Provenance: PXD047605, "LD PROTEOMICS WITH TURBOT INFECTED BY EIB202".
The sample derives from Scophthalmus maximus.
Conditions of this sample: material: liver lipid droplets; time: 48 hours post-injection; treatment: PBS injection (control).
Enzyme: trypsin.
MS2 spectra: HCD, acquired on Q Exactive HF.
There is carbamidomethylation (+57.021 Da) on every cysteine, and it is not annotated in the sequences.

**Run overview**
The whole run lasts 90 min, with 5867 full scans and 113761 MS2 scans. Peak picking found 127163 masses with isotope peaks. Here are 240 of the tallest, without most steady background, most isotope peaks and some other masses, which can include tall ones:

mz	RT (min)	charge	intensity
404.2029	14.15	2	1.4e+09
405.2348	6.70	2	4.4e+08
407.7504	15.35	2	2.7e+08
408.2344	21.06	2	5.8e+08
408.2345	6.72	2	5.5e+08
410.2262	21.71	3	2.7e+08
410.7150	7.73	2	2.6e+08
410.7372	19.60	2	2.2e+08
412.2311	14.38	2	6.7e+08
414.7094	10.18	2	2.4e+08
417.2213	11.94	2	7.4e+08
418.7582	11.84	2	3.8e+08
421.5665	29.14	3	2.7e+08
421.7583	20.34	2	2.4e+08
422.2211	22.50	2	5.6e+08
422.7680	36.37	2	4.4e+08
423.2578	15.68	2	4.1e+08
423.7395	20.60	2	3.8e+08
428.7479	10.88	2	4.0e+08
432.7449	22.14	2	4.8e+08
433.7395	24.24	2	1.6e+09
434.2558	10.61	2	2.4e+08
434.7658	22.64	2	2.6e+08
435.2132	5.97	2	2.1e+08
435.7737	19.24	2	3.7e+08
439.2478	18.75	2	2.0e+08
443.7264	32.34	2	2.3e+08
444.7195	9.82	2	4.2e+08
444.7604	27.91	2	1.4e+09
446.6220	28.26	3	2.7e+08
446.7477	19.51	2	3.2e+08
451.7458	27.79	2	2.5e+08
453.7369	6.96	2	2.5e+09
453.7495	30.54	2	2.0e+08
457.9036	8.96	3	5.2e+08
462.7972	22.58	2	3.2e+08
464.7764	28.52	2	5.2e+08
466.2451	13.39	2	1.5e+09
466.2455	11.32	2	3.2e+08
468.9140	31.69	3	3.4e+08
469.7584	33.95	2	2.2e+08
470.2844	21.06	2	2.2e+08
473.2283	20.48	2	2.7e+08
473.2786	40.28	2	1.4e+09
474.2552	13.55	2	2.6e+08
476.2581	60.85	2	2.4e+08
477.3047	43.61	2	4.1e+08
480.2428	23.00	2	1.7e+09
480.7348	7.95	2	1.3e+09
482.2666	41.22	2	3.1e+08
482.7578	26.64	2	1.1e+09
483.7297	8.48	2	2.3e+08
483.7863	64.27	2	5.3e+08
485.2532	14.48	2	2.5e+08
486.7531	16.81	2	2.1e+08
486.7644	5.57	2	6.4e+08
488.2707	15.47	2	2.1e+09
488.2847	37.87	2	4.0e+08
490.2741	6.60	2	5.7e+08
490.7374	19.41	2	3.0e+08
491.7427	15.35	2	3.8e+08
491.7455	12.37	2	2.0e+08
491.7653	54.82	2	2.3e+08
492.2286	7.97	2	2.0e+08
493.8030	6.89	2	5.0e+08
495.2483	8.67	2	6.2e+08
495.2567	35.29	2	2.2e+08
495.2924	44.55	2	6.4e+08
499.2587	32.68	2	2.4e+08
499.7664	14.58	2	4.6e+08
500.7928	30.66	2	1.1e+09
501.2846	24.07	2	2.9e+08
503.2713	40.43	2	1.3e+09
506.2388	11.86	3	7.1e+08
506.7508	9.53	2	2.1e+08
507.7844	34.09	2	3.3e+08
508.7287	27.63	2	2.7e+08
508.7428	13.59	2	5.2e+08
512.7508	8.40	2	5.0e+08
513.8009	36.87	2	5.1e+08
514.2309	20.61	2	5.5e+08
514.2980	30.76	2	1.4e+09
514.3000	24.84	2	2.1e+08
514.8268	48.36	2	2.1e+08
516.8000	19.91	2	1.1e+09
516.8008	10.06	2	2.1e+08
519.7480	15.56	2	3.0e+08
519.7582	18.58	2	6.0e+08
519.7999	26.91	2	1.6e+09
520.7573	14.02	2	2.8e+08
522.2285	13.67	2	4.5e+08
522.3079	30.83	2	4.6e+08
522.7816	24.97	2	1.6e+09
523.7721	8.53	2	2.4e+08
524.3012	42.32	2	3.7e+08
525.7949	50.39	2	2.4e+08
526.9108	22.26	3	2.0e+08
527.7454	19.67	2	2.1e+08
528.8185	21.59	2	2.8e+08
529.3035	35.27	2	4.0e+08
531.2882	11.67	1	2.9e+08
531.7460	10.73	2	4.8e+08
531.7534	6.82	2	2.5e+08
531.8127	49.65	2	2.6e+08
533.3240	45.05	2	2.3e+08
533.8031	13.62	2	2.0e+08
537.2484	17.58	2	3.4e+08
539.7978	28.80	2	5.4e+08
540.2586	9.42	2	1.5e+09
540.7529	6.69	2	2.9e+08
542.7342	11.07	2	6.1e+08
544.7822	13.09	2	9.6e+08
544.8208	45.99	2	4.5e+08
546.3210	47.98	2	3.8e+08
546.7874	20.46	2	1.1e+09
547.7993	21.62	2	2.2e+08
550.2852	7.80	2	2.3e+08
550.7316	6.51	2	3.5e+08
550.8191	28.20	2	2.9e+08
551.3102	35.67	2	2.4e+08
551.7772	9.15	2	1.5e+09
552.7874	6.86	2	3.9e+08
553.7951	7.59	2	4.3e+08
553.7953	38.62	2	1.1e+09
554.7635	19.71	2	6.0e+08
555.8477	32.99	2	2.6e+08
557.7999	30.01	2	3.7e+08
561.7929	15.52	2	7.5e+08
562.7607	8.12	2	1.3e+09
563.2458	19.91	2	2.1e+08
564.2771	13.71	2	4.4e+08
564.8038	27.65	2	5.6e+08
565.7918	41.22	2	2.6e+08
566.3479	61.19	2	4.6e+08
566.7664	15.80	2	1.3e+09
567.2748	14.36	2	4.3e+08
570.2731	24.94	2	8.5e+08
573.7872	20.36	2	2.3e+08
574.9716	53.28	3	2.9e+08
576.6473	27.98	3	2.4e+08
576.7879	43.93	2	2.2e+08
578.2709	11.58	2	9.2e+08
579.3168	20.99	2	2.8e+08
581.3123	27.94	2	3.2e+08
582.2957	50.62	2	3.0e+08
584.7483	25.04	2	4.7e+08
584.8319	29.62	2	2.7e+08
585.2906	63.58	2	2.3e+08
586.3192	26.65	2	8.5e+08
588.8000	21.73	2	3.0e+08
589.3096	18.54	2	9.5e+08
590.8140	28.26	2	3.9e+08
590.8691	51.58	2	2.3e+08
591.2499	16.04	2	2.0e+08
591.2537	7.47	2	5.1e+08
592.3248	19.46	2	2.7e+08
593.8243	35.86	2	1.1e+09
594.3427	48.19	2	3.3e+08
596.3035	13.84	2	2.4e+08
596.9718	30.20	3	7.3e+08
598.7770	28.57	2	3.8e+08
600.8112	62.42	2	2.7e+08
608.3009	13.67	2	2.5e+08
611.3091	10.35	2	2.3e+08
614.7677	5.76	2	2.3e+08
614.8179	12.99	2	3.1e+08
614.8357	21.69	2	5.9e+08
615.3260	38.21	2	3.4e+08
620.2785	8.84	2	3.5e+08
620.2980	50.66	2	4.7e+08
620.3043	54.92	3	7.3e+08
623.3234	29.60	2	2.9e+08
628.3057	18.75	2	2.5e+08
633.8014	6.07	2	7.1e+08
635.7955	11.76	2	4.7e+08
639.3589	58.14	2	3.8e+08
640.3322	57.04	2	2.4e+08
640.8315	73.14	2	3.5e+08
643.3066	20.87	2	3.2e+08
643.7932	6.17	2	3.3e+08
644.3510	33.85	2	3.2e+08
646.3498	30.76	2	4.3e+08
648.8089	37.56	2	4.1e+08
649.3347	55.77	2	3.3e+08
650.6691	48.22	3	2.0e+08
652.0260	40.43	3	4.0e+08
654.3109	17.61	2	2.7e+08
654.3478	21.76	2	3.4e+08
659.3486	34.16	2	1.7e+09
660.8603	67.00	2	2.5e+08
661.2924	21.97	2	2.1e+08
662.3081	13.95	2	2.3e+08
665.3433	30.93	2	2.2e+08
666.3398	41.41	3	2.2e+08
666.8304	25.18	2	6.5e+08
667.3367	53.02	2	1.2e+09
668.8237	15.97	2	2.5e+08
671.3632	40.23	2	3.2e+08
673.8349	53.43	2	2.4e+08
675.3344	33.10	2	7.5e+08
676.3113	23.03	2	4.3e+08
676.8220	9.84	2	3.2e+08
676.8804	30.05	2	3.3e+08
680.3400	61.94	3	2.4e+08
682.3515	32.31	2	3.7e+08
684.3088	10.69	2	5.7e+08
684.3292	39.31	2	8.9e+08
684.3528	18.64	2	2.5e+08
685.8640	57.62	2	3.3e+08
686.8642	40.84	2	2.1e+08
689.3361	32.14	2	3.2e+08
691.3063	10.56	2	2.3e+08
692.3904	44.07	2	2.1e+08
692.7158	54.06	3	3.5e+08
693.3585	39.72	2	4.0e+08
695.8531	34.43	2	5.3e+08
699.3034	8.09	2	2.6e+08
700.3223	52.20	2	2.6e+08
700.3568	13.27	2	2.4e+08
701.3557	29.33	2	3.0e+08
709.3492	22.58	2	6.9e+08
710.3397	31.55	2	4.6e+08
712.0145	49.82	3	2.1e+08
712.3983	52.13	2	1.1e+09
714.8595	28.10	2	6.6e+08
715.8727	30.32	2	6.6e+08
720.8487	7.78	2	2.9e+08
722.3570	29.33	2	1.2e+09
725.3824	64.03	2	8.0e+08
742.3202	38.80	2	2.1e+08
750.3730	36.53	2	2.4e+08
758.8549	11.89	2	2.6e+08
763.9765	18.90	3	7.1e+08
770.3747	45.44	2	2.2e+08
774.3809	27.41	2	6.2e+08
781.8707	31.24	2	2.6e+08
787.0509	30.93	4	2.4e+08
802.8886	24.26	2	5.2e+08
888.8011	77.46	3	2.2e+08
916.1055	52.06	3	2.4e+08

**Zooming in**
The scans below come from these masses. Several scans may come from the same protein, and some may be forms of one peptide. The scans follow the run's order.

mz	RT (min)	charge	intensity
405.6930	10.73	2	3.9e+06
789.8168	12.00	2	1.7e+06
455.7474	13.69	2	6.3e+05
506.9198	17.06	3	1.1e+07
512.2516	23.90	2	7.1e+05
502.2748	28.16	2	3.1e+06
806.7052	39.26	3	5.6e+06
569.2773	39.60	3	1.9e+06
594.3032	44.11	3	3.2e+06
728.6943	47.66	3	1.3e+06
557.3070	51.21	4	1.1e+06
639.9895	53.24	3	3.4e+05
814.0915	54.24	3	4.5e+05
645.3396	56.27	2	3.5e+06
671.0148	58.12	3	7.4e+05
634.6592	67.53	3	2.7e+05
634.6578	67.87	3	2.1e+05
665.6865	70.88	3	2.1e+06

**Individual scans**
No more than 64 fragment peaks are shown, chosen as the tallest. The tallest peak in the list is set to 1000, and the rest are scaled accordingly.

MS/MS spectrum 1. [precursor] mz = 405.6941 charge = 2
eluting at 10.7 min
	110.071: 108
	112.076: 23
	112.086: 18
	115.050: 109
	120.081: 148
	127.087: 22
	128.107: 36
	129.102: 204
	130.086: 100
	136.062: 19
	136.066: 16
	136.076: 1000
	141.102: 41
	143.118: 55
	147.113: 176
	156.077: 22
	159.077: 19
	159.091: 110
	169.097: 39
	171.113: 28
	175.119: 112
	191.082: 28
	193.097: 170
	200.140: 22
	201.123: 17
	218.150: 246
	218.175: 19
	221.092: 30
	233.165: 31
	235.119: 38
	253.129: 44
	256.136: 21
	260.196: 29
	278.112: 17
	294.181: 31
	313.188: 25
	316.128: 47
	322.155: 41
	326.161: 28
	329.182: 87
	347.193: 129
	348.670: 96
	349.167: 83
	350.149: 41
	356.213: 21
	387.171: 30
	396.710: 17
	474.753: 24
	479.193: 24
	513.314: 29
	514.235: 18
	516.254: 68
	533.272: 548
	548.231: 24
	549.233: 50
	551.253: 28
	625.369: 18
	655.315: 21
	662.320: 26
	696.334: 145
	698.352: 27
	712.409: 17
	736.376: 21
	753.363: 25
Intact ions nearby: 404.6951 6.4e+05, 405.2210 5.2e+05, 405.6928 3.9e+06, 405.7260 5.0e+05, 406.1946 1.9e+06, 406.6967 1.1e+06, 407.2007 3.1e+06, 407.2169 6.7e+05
Proposed peptides:
1) GGYWEAK, 99%
Interpreted peaks: 115.050 b2, 129.102 y1-H2O, 130.086 y1-NH3, 136.076 immonium Y, 147.113 y1, 159.091 immonium W, 193.097 GY-CO internal, 200.140 y2-H2O, 201.123 y2-NH3, 218.150 y2, 221.092 GY internal, 278.112 b3, 316.128 WE internal, 322.155 YW-CO internal, 329.182 y3-H2O, 347.193 y3, 348.670 y5^2+, 350.149 YW internal, 479.193 YWE internal, 533.272 y4, 696.334 y5, 753.363 y6

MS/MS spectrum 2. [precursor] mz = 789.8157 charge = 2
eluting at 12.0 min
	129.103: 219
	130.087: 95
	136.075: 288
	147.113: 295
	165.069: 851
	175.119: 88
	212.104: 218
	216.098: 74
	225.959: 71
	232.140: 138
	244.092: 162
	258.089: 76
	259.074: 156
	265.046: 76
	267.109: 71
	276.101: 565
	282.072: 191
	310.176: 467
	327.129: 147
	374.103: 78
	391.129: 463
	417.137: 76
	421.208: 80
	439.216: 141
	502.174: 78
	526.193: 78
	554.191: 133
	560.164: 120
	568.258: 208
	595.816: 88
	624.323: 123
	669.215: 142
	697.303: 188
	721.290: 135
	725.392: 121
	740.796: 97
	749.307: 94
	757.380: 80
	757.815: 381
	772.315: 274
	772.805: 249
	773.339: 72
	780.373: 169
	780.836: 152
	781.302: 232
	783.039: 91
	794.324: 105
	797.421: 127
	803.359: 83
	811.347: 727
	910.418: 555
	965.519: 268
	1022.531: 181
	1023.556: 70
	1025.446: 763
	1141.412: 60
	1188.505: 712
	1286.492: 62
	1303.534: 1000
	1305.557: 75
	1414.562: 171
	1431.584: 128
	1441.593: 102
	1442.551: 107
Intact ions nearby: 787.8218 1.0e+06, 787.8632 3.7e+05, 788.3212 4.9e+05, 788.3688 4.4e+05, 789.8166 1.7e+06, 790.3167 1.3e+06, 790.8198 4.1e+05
Proposed peptides:
1) M(+15.99)QDYDVNEEEYK, 99%
Interpreted peaks: 129.103 y1-H2O, 130.087 y1-NH3, 136.075 immonium Y, 147.113 y1, 212.104 b2-CH4SO, 216.098 QD-CO internal, 244.092 QD internal, 258.089 b2-H2O, 259.074 b2-NH3, 276.101 b2, 310.176 y2, 327.129 b3-CH4SO, 374.103 b3-NH3, 391.129 b3, 421.208 y3-H2O, 439.216 y3, 502.174 NEEE internal, 526.193 a4, 554.191 b4, 568.258 y4, 669.215 b5, 697.303 y5, 757.815 parent-CH4SO^2+, 781.302 parent-NH3^2+, 794.324 y6-NH3, 811.347 y6, 910.418 y7, 1025.446 y8, 1188.505 y9, 1286.492 y10-NH3, 1303.534 y10, 1414.562 y11-NH3, 1431.584 y11

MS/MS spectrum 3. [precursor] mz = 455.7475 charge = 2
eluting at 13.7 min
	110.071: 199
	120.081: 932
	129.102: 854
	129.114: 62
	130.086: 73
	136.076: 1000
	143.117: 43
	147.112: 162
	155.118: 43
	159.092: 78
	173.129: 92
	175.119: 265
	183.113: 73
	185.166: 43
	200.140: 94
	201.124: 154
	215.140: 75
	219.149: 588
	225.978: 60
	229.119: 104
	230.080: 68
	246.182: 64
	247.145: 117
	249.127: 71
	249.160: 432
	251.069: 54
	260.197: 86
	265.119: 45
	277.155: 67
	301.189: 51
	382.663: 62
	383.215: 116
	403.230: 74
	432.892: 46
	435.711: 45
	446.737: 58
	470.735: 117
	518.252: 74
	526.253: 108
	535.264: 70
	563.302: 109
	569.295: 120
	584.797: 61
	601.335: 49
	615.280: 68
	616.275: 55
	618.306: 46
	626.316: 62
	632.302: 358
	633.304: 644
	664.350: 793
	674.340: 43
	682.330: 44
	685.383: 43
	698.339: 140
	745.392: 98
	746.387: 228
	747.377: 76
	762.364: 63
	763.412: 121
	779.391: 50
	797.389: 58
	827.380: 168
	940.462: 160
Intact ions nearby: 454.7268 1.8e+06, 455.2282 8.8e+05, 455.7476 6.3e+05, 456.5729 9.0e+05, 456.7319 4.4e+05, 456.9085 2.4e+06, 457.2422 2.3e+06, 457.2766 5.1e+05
Proposed peptides:
1) FVTSSELK, 85%
Interpreted peaks: 120.081 immonium F, 129.102 y1-H2O, 130.086 y1-NH3, 147.112 y1, 219.149 a2, 247.145 b2, 260.197 y2, 446.737 parent-H2O^2+, 563.302 y5, 664.350 y6, 763.412 y7
Likely co-fragmented peptide: AKVELEEWHAR (3+), giving 175.119 y1, 200.140 b2, 383.215 y3, 569.295 y4, 698.339 y5, 827.380 y6, 940.462 y7

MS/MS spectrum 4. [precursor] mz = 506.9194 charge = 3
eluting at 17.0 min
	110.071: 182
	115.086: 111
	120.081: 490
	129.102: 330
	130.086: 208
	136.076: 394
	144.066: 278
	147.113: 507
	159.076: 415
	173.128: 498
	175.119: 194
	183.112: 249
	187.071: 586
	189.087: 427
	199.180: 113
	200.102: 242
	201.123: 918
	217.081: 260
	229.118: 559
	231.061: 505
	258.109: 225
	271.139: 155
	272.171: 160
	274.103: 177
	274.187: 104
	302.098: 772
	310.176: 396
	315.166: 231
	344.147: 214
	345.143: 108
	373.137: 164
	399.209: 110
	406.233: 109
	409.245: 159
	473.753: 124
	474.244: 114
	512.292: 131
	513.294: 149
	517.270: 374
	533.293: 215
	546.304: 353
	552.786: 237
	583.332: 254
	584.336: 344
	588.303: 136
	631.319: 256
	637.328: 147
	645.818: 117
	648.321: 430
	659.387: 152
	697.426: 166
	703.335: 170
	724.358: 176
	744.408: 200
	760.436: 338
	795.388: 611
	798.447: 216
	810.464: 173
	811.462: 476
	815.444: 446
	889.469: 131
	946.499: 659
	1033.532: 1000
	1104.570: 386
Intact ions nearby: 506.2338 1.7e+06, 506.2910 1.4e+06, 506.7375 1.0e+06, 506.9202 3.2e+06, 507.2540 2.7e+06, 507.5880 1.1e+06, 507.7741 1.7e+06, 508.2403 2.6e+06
Proposed peptides:
1) IDDAASGETLHVYK, 99%
Interpreted peaks: 110.071 immonium H, 129.102 y1-H2O, 130.086 y1-NH3, 136.076 immonium Y, 147.113 y1, 159.076 AS internal, 187.071 DA internal, 201.123 a2, 229.118 b2, 231.061 DD internal, 258.109 DAA internal, 274.103 SGE internal, 302.098 DDA internal, 310.176 y2, 344.147 b3, 345.143 DAAS internal, 373.137 DDAA internal, 409.245 y3, 473.753 y8^2+, 517.270 y9^2+, 546.304 y4, 552.786 y10^2+, 588.303 y11^2+, 645.818 y12^2+, 659.387 y5, 703.335 y13^2+, 760.436 y6, 946.499 y8, 1033.532 y9, 1104.570 y10
Likely co-fragmented peptide: SINLALSHR (2+), giving 175.119 y1, 315.166 b3, 399.209 y3, 512.292 y4, 583.332 y5, 810.464 y7

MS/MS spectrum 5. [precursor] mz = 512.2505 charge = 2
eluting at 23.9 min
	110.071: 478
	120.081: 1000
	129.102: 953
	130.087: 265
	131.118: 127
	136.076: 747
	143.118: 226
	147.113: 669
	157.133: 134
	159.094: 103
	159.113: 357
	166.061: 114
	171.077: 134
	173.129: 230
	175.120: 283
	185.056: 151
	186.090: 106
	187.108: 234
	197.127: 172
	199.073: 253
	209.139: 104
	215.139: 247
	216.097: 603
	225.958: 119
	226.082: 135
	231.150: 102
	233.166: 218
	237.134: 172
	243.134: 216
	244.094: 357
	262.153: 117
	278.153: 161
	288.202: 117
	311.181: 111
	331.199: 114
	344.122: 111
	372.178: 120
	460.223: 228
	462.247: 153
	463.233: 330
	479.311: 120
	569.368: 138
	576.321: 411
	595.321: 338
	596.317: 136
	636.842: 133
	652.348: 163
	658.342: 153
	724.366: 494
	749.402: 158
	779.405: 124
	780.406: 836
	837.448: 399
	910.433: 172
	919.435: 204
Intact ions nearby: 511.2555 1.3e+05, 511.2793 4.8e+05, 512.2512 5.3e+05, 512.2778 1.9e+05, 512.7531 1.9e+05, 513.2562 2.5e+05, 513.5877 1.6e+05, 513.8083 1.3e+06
Proposed peptides:
1) NEGFINAMK, 80%
Interpreted peaks: 120.081 immonium F, 129.102 y1-H2O, 130.087 y1-NH3, 147.113 y1, 216.097 a2, 226.082 b2-H2O, 244.094 b2, 278.153 y2, 463.233 y4, 576.321 y5, 780.406 y7

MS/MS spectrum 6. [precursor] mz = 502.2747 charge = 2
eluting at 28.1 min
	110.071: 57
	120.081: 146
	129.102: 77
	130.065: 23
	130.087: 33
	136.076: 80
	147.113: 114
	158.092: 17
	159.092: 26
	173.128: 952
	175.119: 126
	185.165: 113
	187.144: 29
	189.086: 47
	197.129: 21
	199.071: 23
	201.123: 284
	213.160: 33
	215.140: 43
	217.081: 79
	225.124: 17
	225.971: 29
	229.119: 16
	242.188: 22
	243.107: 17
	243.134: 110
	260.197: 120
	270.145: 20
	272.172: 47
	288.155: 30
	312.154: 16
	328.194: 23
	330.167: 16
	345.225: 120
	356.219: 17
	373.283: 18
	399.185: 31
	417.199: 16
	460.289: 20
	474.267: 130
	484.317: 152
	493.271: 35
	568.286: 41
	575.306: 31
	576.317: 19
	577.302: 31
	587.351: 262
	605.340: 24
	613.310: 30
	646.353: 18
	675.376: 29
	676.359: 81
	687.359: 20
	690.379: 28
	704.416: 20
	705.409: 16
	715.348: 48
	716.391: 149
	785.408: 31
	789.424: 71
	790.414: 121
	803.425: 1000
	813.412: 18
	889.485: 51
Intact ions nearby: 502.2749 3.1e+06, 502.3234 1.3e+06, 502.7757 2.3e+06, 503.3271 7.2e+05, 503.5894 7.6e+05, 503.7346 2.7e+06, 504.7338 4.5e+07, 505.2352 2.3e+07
Proposed peptides:
1) SLSELEGIR, 99%
Interpreted peaks: 158.092 y1-NH3, 173.128 a2, 175.119 y1, 189.086 SE-CO internal, 199.071 SE-H2O internal, 201.123 b2, 215.140 EL-CO internal, 217.081 SE internal, 225.124 EL-H2O internal, 243.134 EL internal, 270.145 b3-H2O, 288.155 b3, 312.154 LSE-H2O internal, 330.167 LSE internal, 345.225 y3, 399.185 b4-H2O, 417.199 b4, 474.267 y4, 493.271 parent-H2O^2+, 587.351 y5, 716.391 y6, 785.408 y7-H2O, 803.425 y7

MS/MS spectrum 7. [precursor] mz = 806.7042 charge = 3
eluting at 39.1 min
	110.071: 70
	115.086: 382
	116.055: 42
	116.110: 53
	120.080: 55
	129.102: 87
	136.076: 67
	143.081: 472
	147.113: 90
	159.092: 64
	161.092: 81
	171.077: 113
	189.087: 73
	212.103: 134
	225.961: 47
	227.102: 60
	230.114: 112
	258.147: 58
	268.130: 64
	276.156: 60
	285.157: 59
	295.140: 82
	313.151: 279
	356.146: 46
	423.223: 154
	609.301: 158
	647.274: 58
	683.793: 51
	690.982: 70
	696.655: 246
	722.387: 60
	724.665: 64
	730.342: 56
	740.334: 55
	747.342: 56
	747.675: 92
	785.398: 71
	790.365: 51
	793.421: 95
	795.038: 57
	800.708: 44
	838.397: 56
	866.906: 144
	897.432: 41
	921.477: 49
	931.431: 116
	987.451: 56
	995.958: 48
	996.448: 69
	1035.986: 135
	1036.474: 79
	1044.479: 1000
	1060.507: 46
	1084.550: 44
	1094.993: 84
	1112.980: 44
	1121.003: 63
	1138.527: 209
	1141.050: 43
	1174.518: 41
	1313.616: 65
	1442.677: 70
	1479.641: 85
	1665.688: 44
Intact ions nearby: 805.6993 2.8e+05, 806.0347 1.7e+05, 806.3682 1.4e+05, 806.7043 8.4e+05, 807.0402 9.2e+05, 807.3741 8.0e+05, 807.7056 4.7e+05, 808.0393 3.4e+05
Proposed peptides:
1) AASTPEEGPHQDNYQALWFEK, 99%
Interpreted peaks: 110.071 immonium H, 115.086 a2, 120.080 immonium F, 129.102 y1-H2O, 136.076 immonium Y, 143.081 b2, 147.113 y1, 159.092 immonium W, 161.092 ST-CO internal, 171.077 ST-H2O internal, 189.087 ST internal, 212.103 b3-H2O, 227.102 PE internal, 230.114 b3, 258.147 y2-H2O, 276.156 y2, 313.151 b4-H2O, 356.146 PEE internal, 423.223 y3, 609.301 y4, 647.274 PEEGPH internal, 722.387 y5, 793.421 y6, 800.708 parent-H2O^3+, 838.397 y13^2+, 866.906 y14^2+, 921.477 y7, 931.431 y15^2+, 987.451 y16-NH3^2+, 995.958 y16^2+, 1044.479 y17^2+, 1084.550 y8, 1094.993 y18^2+, 1138.527 y19^2+, 1313.616 y10

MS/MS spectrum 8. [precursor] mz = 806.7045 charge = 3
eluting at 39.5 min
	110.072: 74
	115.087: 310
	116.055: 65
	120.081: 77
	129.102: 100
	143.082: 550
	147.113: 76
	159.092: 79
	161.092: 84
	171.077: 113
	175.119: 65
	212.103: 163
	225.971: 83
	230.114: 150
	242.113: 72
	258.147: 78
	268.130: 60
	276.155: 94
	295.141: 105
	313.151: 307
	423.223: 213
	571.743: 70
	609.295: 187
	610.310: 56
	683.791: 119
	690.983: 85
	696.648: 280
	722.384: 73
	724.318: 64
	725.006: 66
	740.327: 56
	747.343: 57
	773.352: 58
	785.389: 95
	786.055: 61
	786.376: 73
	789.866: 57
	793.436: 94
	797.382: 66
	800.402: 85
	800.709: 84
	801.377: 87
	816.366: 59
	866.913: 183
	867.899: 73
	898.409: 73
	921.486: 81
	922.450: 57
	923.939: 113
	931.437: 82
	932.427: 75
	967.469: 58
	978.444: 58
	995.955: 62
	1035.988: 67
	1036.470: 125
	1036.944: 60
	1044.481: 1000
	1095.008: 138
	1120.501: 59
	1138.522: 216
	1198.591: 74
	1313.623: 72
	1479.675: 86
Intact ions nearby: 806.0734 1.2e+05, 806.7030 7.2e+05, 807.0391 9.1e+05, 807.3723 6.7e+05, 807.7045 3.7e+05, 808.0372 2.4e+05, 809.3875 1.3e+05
Same precursor as scan 7 and at about the same time. Recurring here: scan 7's y7, y10, y14^2+, y15^2+, y16^2+, y17^2+, y18^2+ and y19^2+.
Proposed peptides:
1) AASTPEEGPHQDNYQALWFEK, 99%
Interpreted peaks: 110.072 immonium H, 115.087 a2, 120.081 immonium F, 129.102 y1-H2O, 143.082 b2, 147.113 y1, 159.092 immonium W, 212.103 b3-H2O, 230.114 b3, 258.147 y2-H2O, 276.155 y2, 313.151 b4-H2O, 423.223 y3, 609.295 y4, 722.384 y5, 789.866 y12^2+, 793.436 y6, 800.709 parent-H2O^3+, 866.913 y14^2+, 921.486 y7, 931.437 y15^2+, 995.955 y16^2+, 1044.481 y17^2+, 1095.008 y18^2+, 1138.522 y19^2+, 1198.591 y9, 1313.623 y10

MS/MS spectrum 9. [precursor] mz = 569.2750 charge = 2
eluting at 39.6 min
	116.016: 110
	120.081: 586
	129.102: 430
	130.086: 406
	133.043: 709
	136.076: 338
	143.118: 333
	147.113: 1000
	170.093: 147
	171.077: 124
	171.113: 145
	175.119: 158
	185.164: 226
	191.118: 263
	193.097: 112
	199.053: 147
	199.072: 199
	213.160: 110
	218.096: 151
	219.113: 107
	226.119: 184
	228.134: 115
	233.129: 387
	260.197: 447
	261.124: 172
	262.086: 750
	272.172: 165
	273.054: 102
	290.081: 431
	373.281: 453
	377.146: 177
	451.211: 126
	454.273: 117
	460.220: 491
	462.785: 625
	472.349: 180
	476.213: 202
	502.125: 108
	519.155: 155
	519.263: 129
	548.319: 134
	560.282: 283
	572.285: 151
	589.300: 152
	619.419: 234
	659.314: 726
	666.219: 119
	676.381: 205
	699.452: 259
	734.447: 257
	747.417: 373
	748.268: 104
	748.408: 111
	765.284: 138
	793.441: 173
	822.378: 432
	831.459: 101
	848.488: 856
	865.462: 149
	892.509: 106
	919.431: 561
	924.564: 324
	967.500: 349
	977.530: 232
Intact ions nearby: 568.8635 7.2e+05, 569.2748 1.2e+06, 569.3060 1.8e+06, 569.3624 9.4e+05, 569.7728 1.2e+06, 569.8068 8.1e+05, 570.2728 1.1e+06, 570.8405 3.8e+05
Proposed peptides:
1) FAPYSYFSR, 99%
Interpreted peaks: 120.081 immonium F, 136.076 immonium Y, 175.119 y1, 191.118 a2, 219.113 b2, 451.211 y7-H2O^2+, 460.220 y7^2+, 572.285 y4, 659.314 y5, 822.378 y6, 919.431 y7
Likely co-fragmented peptide: GLGYAQYLPR (2+), giving 171.113 b2, 228.134 b3, 272.172 y2, 548.319 y4, 676.381 y5, 747.417 y6, 967.500 y8

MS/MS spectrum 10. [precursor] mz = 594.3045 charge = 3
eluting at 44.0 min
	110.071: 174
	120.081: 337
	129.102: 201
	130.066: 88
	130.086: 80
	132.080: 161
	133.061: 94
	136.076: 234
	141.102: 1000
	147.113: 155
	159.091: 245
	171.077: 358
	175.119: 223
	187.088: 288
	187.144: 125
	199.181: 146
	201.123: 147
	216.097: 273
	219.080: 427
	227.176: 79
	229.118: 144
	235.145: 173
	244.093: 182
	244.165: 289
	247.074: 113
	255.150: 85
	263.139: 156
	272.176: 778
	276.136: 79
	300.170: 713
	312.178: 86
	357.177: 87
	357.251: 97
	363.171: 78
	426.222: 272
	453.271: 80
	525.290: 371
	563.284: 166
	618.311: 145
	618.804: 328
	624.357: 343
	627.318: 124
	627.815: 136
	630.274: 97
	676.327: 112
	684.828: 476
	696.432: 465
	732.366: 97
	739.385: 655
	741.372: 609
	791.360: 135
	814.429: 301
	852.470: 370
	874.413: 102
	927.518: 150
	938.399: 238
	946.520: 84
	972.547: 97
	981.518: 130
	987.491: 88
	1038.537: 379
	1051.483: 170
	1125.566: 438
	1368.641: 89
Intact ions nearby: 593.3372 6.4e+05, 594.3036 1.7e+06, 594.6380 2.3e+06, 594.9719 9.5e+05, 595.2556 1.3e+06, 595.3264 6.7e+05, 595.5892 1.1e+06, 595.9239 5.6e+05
Proposed peptides:
1) LWIDQSGEIDVVNHR, 99%
Interpreted peaks: 110.071 immonium H, 159.091 immonium W, 175.119 y1, 201.123 ID-CO internal, 216.097 QS internal, 229.118 ID internal, 244.093 DQ internal, 272.176 a2, 300.170 b2, 312.178 y2, 357.177 IDQ internal, 426.222 y3, 525.290 y4, 563.284 y10^2+, 618.311 y11-H2O^2+, 618.804 y11-NH3^2+, 624.357 y5, 627.318 y11^2+, 627.815 y11^2+ 13C, 684.828 y12^2+, 732.366 y13-H2O^2+, 739.385 y6, 741.372 y13^2+, 852.470 y7, 981.518 y8, 1038.537 y9, 1125.566 y10, 1368.641 y12

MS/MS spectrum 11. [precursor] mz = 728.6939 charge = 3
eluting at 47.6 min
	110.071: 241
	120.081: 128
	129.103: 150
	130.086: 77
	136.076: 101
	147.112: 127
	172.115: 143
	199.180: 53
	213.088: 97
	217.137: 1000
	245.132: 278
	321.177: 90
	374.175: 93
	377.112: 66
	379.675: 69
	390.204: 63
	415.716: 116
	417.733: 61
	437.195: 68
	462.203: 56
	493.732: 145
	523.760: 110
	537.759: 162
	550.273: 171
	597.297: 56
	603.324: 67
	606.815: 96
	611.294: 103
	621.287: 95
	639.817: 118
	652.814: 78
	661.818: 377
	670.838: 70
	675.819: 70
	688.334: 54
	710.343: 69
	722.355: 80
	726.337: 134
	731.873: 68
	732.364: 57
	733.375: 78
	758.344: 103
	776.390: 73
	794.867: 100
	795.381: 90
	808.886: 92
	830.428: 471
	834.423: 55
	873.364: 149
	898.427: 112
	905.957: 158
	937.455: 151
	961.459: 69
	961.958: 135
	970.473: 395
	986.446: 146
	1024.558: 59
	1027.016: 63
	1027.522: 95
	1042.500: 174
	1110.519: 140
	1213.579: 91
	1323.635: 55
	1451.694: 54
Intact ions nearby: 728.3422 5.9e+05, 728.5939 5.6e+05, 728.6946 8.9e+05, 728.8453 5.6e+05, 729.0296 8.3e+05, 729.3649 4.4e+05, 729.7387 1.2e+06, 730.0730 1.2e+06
Proposed peptides:
1) MTEFLVLHGNPDPSEELQK, 40%
Interpreted peaks: 110.071 immonium H, 120.081 immonium F, 129.103 y1-H2O, 130.086 y1-NH3, 147.112 y1, 390.204 EFL internal, 415.716 y7^2+, 675.819 y12^2+, 732.364 y13^2+, 733.375 y6, 830.428 y7, 1027.016 y18^2+, 1027.522 y18^2+ 13C, 1042.500 y9, 1213.579 y11, 1451.694 b13

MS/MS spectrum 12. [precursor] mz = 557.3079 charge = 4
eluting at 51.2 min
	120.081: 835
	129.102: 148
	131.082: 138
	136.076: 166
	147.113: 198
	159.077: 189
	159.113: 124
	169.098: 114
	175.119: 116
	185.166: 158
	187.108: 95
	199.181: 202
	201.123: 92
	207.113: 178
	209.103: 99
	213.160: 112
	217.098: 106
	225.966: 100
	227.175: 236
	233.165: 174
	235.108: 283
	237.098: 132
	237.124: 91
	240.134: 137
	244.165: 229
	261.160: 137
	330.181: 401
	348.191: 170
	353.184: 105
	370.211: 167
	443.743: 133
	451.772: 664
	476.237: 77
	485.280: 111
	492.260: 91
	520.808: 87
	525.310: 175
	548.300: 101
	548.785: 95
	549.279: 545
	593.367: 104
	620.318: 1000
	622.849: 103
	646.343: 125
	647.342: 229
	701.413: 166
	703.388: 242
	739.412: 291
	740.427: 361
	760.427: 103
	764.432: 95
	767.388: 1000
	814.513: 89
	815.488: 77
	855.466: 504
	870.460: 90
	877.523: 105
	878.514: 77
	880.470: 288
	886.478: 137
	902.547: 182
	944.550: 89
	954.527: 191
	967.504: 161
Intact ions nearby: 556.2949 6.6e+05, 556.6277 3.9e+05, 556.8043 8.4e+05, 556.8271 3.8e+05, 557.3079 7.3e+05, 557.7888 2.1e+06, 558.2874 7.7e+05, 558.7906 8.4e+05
Proposed peptides: none found
Part of the spectrum fits: FSLFAGGM(+15.99)LR (2+), giving 175.119 y1, 235.108 b2, 348.191 b3, 492.260 y4, 549.279 y5, 620.318 y6, 767.388 y7, 880.470 y8, 967.504 y9

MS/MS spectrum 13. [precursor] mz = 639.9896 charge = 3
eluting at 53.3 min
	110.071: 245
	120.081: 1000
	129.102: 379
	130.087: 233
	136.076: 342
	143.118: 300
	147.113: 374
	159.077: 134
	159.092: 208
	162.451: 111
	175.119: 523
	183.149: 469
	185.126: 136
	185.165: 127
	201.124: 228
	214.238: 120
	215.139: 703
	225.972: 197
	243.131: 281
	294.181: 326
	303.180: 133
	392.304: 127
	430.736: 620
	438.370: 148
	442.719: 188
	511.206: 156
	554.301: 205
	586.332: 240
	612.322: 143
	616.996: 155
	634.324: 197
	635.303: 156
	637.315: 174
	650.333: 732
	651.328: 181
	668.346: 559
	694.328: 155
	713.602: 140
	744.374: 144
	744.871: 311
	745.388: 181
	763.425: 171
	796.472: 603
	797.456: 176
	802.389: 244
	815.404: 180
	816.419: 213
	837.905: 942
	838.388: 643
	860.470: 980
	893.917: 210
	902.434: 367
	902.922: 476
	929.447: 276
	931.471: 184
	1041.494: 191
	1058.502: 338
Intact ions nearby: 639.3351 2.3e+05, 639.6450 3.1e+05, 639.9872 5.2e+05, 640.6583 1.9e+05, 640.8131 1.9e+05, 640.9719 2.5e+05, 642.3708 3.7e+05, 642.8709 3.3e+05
Proposed peptides:
1) IPM(+15.99)PVNFNEPISM(+15.99)LQR, 50%
2) IPM(+15.99)PVNFNEPLSM(+15.99)LQR, 50%
Interpreted peaks for the leading candidate: 120.081 immonium F, 175.119 y1, 183.149 a2, 201.124 IS internal, 294.181 b3-CH4SO, 303.180 y2, 430.736 y7^2+, 554.301 b5, 586.332 y5-CH4SO, 634.324 parent-NH3^3+, 650.333 y5, 651.328 b6-NH3, 668.346 b6, 745.388 y6-H2O, 763.425 y6, 796.472 y7-CH4SO, 815.404 b7, 860.470 y7, 893.917 y15-H2O^2+, 902.922 y15^2+, 929.447 b8, 1058.502 b9

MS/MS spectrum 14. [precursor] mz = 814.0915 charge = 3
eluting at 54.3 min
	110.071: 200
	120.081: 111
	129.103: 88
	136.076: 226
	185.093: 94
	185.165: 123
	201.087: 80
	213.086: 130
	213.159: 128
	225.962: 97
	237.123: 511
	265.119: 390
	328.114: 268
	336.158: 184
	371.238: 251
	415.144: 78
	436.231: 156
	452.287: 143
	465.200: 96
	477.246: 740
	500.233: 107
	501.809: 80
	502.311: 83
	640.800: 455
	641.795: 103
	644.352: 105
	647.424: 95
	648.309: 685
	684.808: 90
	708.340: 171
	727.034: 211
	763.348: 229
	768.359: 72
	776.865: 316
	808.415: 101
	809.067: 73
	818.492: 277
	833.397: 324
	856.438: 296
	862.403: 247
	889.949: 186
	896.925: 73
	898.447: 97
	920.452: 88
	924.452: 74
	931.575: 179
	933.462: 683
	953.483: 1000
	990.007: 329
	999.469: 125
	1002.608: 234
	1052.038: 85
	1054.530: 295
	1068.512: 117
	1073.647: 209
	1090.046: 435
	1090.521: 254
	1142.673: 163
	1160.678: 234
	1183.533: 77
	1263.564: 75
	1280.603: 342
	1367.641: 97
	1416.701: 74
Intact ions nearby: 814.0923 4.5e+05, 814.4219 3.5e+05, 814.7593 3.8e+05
Proposed peptides:
1) VIILHAGNLAASPDDPPDSWPVR, 99%
Interpreted peaks: 110.071 immonium H, 185.093 SP internal, 185.165 a2, 213.086 PD internal, 213.159 b2, 328.114 PDD internal, 371.238 y3, 415.144 SPDD internal, 477.246 y8^2+, 501.809 b10^2+, 502.311 b10^2+ 13C, 640.800 y11^2+, 644.352 y5, 647.424 b6, 808.415 parent-NH3^3+, 818.492 b8, 856.438 y7, 889.949 b18-H2O^2+, 931.575 b9, 953.483 y8, 1002.608 b10, 1068.512 y9, 1073.647 b11, 1142.673 b12-H2O, 1160.678 b12, 1183.533 y10, 1263.564 y11-NH3, 1280.603 y11

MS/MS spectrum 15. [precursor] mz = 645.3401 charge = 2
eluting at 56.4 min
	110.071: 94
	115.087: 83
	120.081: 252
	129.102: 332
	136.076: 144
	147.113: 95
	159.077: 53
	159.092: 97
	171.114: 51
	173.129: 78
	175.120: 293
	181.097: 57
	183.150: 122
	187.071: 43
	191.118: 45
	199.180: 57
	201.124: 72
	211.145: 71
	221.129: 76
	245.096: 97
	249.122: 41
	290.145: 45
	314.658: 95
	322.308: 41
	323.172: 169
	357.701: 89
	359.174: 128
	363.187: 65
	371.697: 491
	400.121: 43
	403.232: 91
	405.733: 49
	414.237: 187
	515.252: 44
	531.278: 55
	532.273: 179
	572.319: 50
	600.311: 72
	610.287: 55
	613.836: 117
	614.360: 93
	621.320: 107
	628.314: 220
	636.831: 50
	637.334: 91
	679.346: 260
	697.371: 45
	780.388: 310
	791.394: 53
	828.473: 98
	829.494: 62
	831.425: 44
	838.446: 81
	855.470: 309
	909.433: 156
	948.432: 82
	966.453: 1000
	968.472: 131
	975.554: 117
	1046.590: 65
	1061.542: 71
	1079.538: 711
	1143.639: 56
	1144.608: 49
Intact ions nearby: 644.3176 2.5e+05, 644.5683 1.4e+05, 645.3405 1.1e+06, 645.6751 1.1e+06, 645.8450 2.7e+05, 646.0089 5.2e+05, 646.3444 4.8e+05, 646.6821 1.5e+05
Proposed peptides:
1) PLLGETFELDR, 99%
Interpreted peaks: 120.081 immonium F, 159.077 GE-CO internal, 171.114 LG internal, 175.120 y1, 183.150 a2, 187.071 GE internal, 211.145 b2, 221.129 TF-CO internal, 249.122 TF internal, 290.145 y2, 403.232 y3, 515.252 y4-NH3, 532.273 y4, 636.831 parent-NH3^2+, 679.346 y5, 780.388 y6, 909.433 y7, 966.453 y8, 1079.538 y9

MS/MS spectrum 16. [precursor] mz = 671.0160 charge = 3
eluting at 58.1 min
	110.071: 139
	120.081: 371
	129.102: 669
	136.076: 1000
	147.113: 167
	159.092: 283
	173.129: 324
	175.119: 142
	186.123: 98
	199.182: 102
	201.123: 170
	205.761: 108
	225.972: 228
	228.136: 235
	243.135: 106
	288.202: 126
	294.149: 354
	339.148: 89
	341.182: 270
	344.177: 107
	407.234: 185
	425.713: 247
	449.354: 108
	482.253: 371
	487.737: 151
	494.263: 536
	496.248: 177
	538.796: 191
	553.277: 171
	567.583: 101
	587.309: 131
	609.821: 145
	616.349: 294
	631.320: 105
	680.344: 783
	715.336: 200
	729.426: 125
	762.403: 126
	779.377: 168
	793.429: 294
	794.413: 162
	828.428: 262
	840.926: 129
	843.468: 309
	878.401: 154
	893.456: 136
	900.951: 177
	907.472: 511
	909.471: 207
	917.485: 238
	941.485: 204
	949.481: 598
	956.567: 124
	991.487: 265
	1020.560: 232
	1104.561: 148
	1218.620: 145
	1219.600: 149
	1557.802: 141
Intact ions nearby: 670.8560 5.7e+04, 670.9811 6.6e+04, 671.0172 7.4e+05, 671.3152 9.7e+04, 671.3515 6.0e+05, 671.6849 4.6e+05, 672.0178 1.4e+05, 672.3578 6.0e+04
Proposed peptides:
1) IPDKPNYYLNLWSIM(+15.99)K, 99%
Interpreted peaks: 129.102 y1-H2O, 136.076 immonium Y, 147.113 y1, 159.092 immonium W, 173.129 SI-CO internal, 201.123 SI internal, 228.136 LN internal, 294.149 y2, 341.182 PDK internal, 407.234 y3, 487.737 b8-NH3^2+, 494.263 y4, 496.248 b8^2+, 609.821 b10^2+, 616.349 y5-CH4SO, 680.344 y5, 729.426 y6-CH4SO, 793.429 y6, 828.428 b7, 843.468 y7-CH4SO, 900.951 y14^2+, 907.472 y7, 917.485 y15-CH4SO^2+, 949.481 y15^2+, 991.487 b8, 1020.560 y8, 1104.561 b9, 1218.620 b10, 1557.802 y12

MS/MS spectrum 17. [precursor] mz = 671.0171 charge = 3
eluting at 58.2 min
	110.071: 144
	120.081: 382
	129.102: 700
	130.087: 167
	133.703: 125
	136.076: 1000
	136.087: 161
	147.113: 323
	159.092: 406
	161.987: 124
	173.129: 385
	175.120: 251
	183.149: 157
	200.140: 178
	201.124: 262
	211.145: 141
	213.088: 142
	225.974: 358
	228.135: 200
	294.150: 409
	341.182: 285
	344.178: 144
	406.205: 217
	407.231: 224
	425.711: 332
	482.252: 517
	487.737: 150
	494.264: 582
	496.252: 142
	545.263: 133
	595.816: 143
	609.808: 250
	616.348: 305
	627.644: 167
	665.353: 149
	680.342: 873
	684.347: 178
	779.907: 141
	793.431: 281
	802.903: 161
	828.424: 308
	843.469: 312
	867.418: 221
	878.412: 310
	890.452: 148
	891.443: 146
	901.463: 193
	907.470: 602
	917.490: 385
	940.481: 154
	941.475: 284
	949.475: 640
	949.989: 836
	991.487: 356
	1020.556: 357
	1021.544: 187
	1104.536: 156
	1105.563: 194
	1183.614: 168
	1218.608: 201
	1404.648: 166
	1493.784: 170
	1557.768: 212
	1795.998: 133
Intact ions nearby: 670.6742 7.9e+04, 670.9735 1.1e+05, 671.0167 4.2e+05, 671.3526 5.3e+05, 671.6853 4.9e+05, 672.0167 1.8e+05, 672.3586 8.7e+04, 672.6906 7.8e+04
The same precursor as scan 16 and at about the same time. Recurring here: scan 16's y2, y3, y4, y5, y6, y7, y8 and y15^2+.
Proposed peptides:
1) IPDKPNYYLNLWSIM(+15.99)K, 99%
Interpreted peaks: 129.102 y1-H2O, 130.087 y1-NH3, 136.076 immonium Y, 147.113 y1, 159.092 immonium W, 173.129 SI-CO internal, 183.149 a2, 200.140 LN-CO internal, 201.124 SI internal, 211.145 b2, 213.088 PD internal, 228.135 LN internal, 294.150 y2, 341.182 PDK internal, 406.205 b7-NH3^2+, 407.231 y3, 487.737 b8-NH3^2+, 494.264 y4, 496.252 b8^2+, 609.808 b10^2+, 616.348 y5-CH4SO, 665.353 b6, 680.342 y5, 793.431 y6, 802.903 b13^2+, 828.424 b7, 843.469 y7-CH4SO, 890.452 y7-NH3, 907.470 y7, 940.481 y15-H2O^2+, 949.475 y15^2+, 991.487 b8, 1020.556 y8, 1183.614 y9, 1218.608 b10, 1493.784 y12-CH4SO, 1557.768 y12

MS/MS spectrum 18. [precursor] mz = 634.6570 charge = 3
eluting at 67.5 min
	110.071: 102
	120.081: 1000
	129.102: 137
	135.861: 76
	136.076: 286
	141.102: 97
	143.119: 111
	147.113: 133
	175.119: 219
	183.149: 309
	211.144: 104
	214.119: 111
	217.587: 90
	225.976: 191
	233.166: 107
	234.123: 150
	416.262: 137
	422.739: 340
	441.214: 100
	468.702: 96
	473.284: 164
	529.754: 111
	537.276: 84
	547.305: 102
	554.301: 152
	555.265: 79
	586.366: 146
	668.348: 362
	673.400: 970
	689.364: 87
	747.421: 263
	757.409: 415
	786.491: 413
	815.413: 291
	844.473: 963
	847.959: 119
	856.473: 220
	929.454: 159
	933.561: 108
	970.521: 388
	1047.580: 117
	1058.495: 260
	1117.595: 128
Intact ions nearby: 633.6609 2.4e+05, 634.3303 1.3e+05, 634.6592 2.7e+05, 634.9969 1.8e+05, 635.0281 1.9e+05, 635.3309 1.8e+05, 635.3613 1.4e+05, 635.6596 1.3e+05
Proposed peptides:
1) IPM(+15.99)PVNFNEPISMLQR, 50%
2) IPM(+15.99)PVNFNEPLSMLQR, 50%
Interpreted peaks for the leading candidate: 120.081 immonium F, 175.119 y1, 183.149 a2, 211.144 b2, 214.119 VN internal, 416.262 y3, 422.739 y7^2+, 441.214 PM(+15.99)PV internal, 547.305 y4, 554.301 b5, 668.348 b6, 747.421 y6, 815.413 b7, 844.473 y7, 929.454 b8, 1058.495 b9

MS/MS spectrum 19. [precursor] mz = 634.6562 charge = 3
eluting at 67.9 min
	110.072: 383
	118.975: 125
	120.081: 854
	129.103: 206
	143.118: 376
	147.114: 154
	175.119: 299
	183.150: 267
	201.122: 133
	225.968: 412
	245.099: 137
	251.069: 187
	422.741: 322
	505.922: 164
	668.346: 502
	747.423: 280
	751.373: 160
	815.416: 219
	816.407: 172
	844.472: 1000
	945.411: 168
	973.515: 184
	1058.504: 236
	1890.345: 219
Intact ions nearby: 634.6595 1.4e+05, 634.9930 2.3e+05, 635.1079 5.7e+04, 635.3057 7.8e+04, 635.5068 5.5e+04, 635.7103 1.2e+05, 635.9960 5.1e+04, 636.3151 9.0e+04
Proposed peptides:
1) IPM(+15.99)PVNFNEPISMLQR, 45%
2) IPM(+15.99)PVNFNEPLSMLQR, 45%
Interpreted peaks for the leading candidate: 120.081 immonium F, 175.119 y1, 183.150 a2, 201.122 IS internal, 245.099 PM(+15.99) internal, 422.741 y7^2+, 668.346 b6, 747.423 y6, 815.416 b7, 844.472 y7, 973.515 y8, 1058.504 b9

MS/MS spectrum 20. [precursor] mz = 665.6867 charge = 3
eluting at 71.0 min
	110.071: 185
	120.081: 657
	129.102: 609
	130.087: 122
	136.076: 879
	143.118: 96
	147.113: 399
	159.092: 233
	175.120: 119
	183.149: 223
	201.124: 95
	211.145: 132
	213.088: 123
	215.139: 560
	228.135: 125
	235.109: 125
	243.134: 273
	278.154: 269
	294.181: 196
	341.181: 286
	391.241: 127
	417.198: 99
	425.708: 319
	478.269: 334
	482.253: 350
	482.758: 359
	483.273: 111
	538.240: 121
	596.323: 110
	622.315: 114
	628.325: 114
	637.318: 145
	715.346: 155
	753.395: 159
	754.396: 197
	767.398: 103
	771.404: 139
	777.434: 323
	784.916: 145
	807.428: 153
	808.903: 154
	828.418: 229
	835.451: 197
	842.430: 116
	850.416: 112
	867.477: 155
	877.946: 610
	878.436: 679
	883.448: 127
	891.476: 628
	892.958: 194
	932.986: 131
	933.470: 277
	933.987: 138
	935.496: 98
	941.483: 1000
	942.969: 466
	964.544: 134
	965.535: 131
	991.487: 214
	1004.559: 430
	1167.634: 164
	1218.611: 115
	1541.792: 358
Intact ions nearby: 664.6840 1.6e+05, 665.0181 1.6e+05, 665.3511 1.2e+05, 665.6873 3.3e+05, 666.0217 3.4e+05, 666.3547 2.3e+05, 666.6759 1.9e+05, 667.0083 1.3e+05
Against scan 16, this peptide measures about 15.99 Da lighter. Recurring here: scan 16's b7, b8, b10 and y1. Shifted by that mass: that scan's y2 to 278.154, y3 to 391.241, y4 to 478.269, y6 to 777.434, y7 to 891.476.
Proposed peptides:
1) IPDKPNYYLNLWSIMK, 99%
Interpreted peaks: 129.102 y1-H2O, 130.087 y1-NH3, 136.076 immonium Y, 147.113 y1, 159.092 immonium W, 183.149 a2, 201.124 SI internal, 211.145 b2, 213.088 PD internal, 228.135 LN internal, 278.154 y2, 341.181 PDK internal, 391.241 y3, 478.269 y4, 715.346 PDKPNY internal, 771.404 y12^2+, 777.434 y6, 828.418 b7, 835.451 y13^2+, 891.476 y7, 892.958 y14^2+, 941.483 y15^2+, 991.487 b8, 1004.559 y8, 1167.634 y9, 1218.611 b10, 1541.792 y12

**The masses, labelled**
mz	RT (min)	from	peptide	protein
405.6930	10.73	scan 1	GGYWEAK	Oxysterol-binding protein (A0A6A4SYJ7)
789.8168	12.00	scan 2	M(+15.99)QDYDVNEEEYK	TIMM29
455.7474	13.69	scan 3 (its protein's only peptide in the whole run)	FVTSSELK	Myoneurin (A0A6A4SDB2) (rests on one peptide)
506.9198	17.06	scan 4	IDDAASGETLHVYK	Oxysterol-binding protein (A0A6A4SYJ7)
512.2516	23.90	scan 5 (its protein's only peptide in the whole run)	NEGFINAMK (uncertain)	CUL4A, if the peptide is right (rests on one peptide)
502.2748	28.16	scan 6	SLSELEGIR	Oxysterol-binding protein (A0A6A4SYJ7)
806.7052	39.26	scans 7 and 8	AASTPEEGPHQDNYQALWFEK	Oxysterol-binding protein (A0A6A4SYJ7)
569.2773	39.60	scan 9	FAPYSYFSR	Oxysterol-binding protein (A0A6A4SYJ7)
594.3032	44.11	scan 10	LWIDQSGEIDVVNHR	Oxysterol-binding protein (A0A6A4SYJ7)
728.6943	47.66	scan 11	MTEFLVLHGNPDPSEELQK (only a guess)	-
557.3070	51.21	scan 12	unknown	-
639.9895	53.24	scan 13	IPM(+15.99)PVNFNEPISM(+15.99)LQR (I or L uncertain)	Oxysterol-binding protein (A0A6A4SYJ7)
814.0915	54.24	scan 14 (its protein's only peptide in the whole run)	VIILHAGNLAASPDDPPDSWPVR	Cyclic nucleotide-binding domain-containing protein (A0A6A4SB75) (rests on one peptide)
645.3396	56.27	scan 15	PLLGETFELDR	Oxysterol-binding protein (A0A6A4SYJ7)
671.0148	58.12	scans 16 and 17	IPDKPNYYLNLWSIM(+15.99)K	Oxysterol-binding protein (A0A6A4SYJ7)
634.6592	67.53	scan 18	IPM(+15.99)PVNFNEPISMLQR (I or L uncertain)	Oxysterol-binding protein (A0A6A4SYJ7)
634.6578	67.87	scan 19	IPM(+15.99)PVNFNEPISMLQR (I or L uncertain)	Oxysterol-binding protein (A0A6A4SYJ7)
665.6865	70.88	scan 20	IPDKPNYYLNLWSIMK	Oxysterol-binding protein (A0A6A4SYJ7)

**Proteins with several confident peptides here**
- Scans 1, 4, 6, 7, 8, 9, 10, 13, 15, 16, 17, 18, 19 and 20: 9 peptides of Oxysterol-binding protein (F2P81_010052, A0A6A4SYJ7). These scans cover residues 209-217, 399-414, 424-439, 487-497, 580-594, 603-611 and 748-789 of its 801 residues.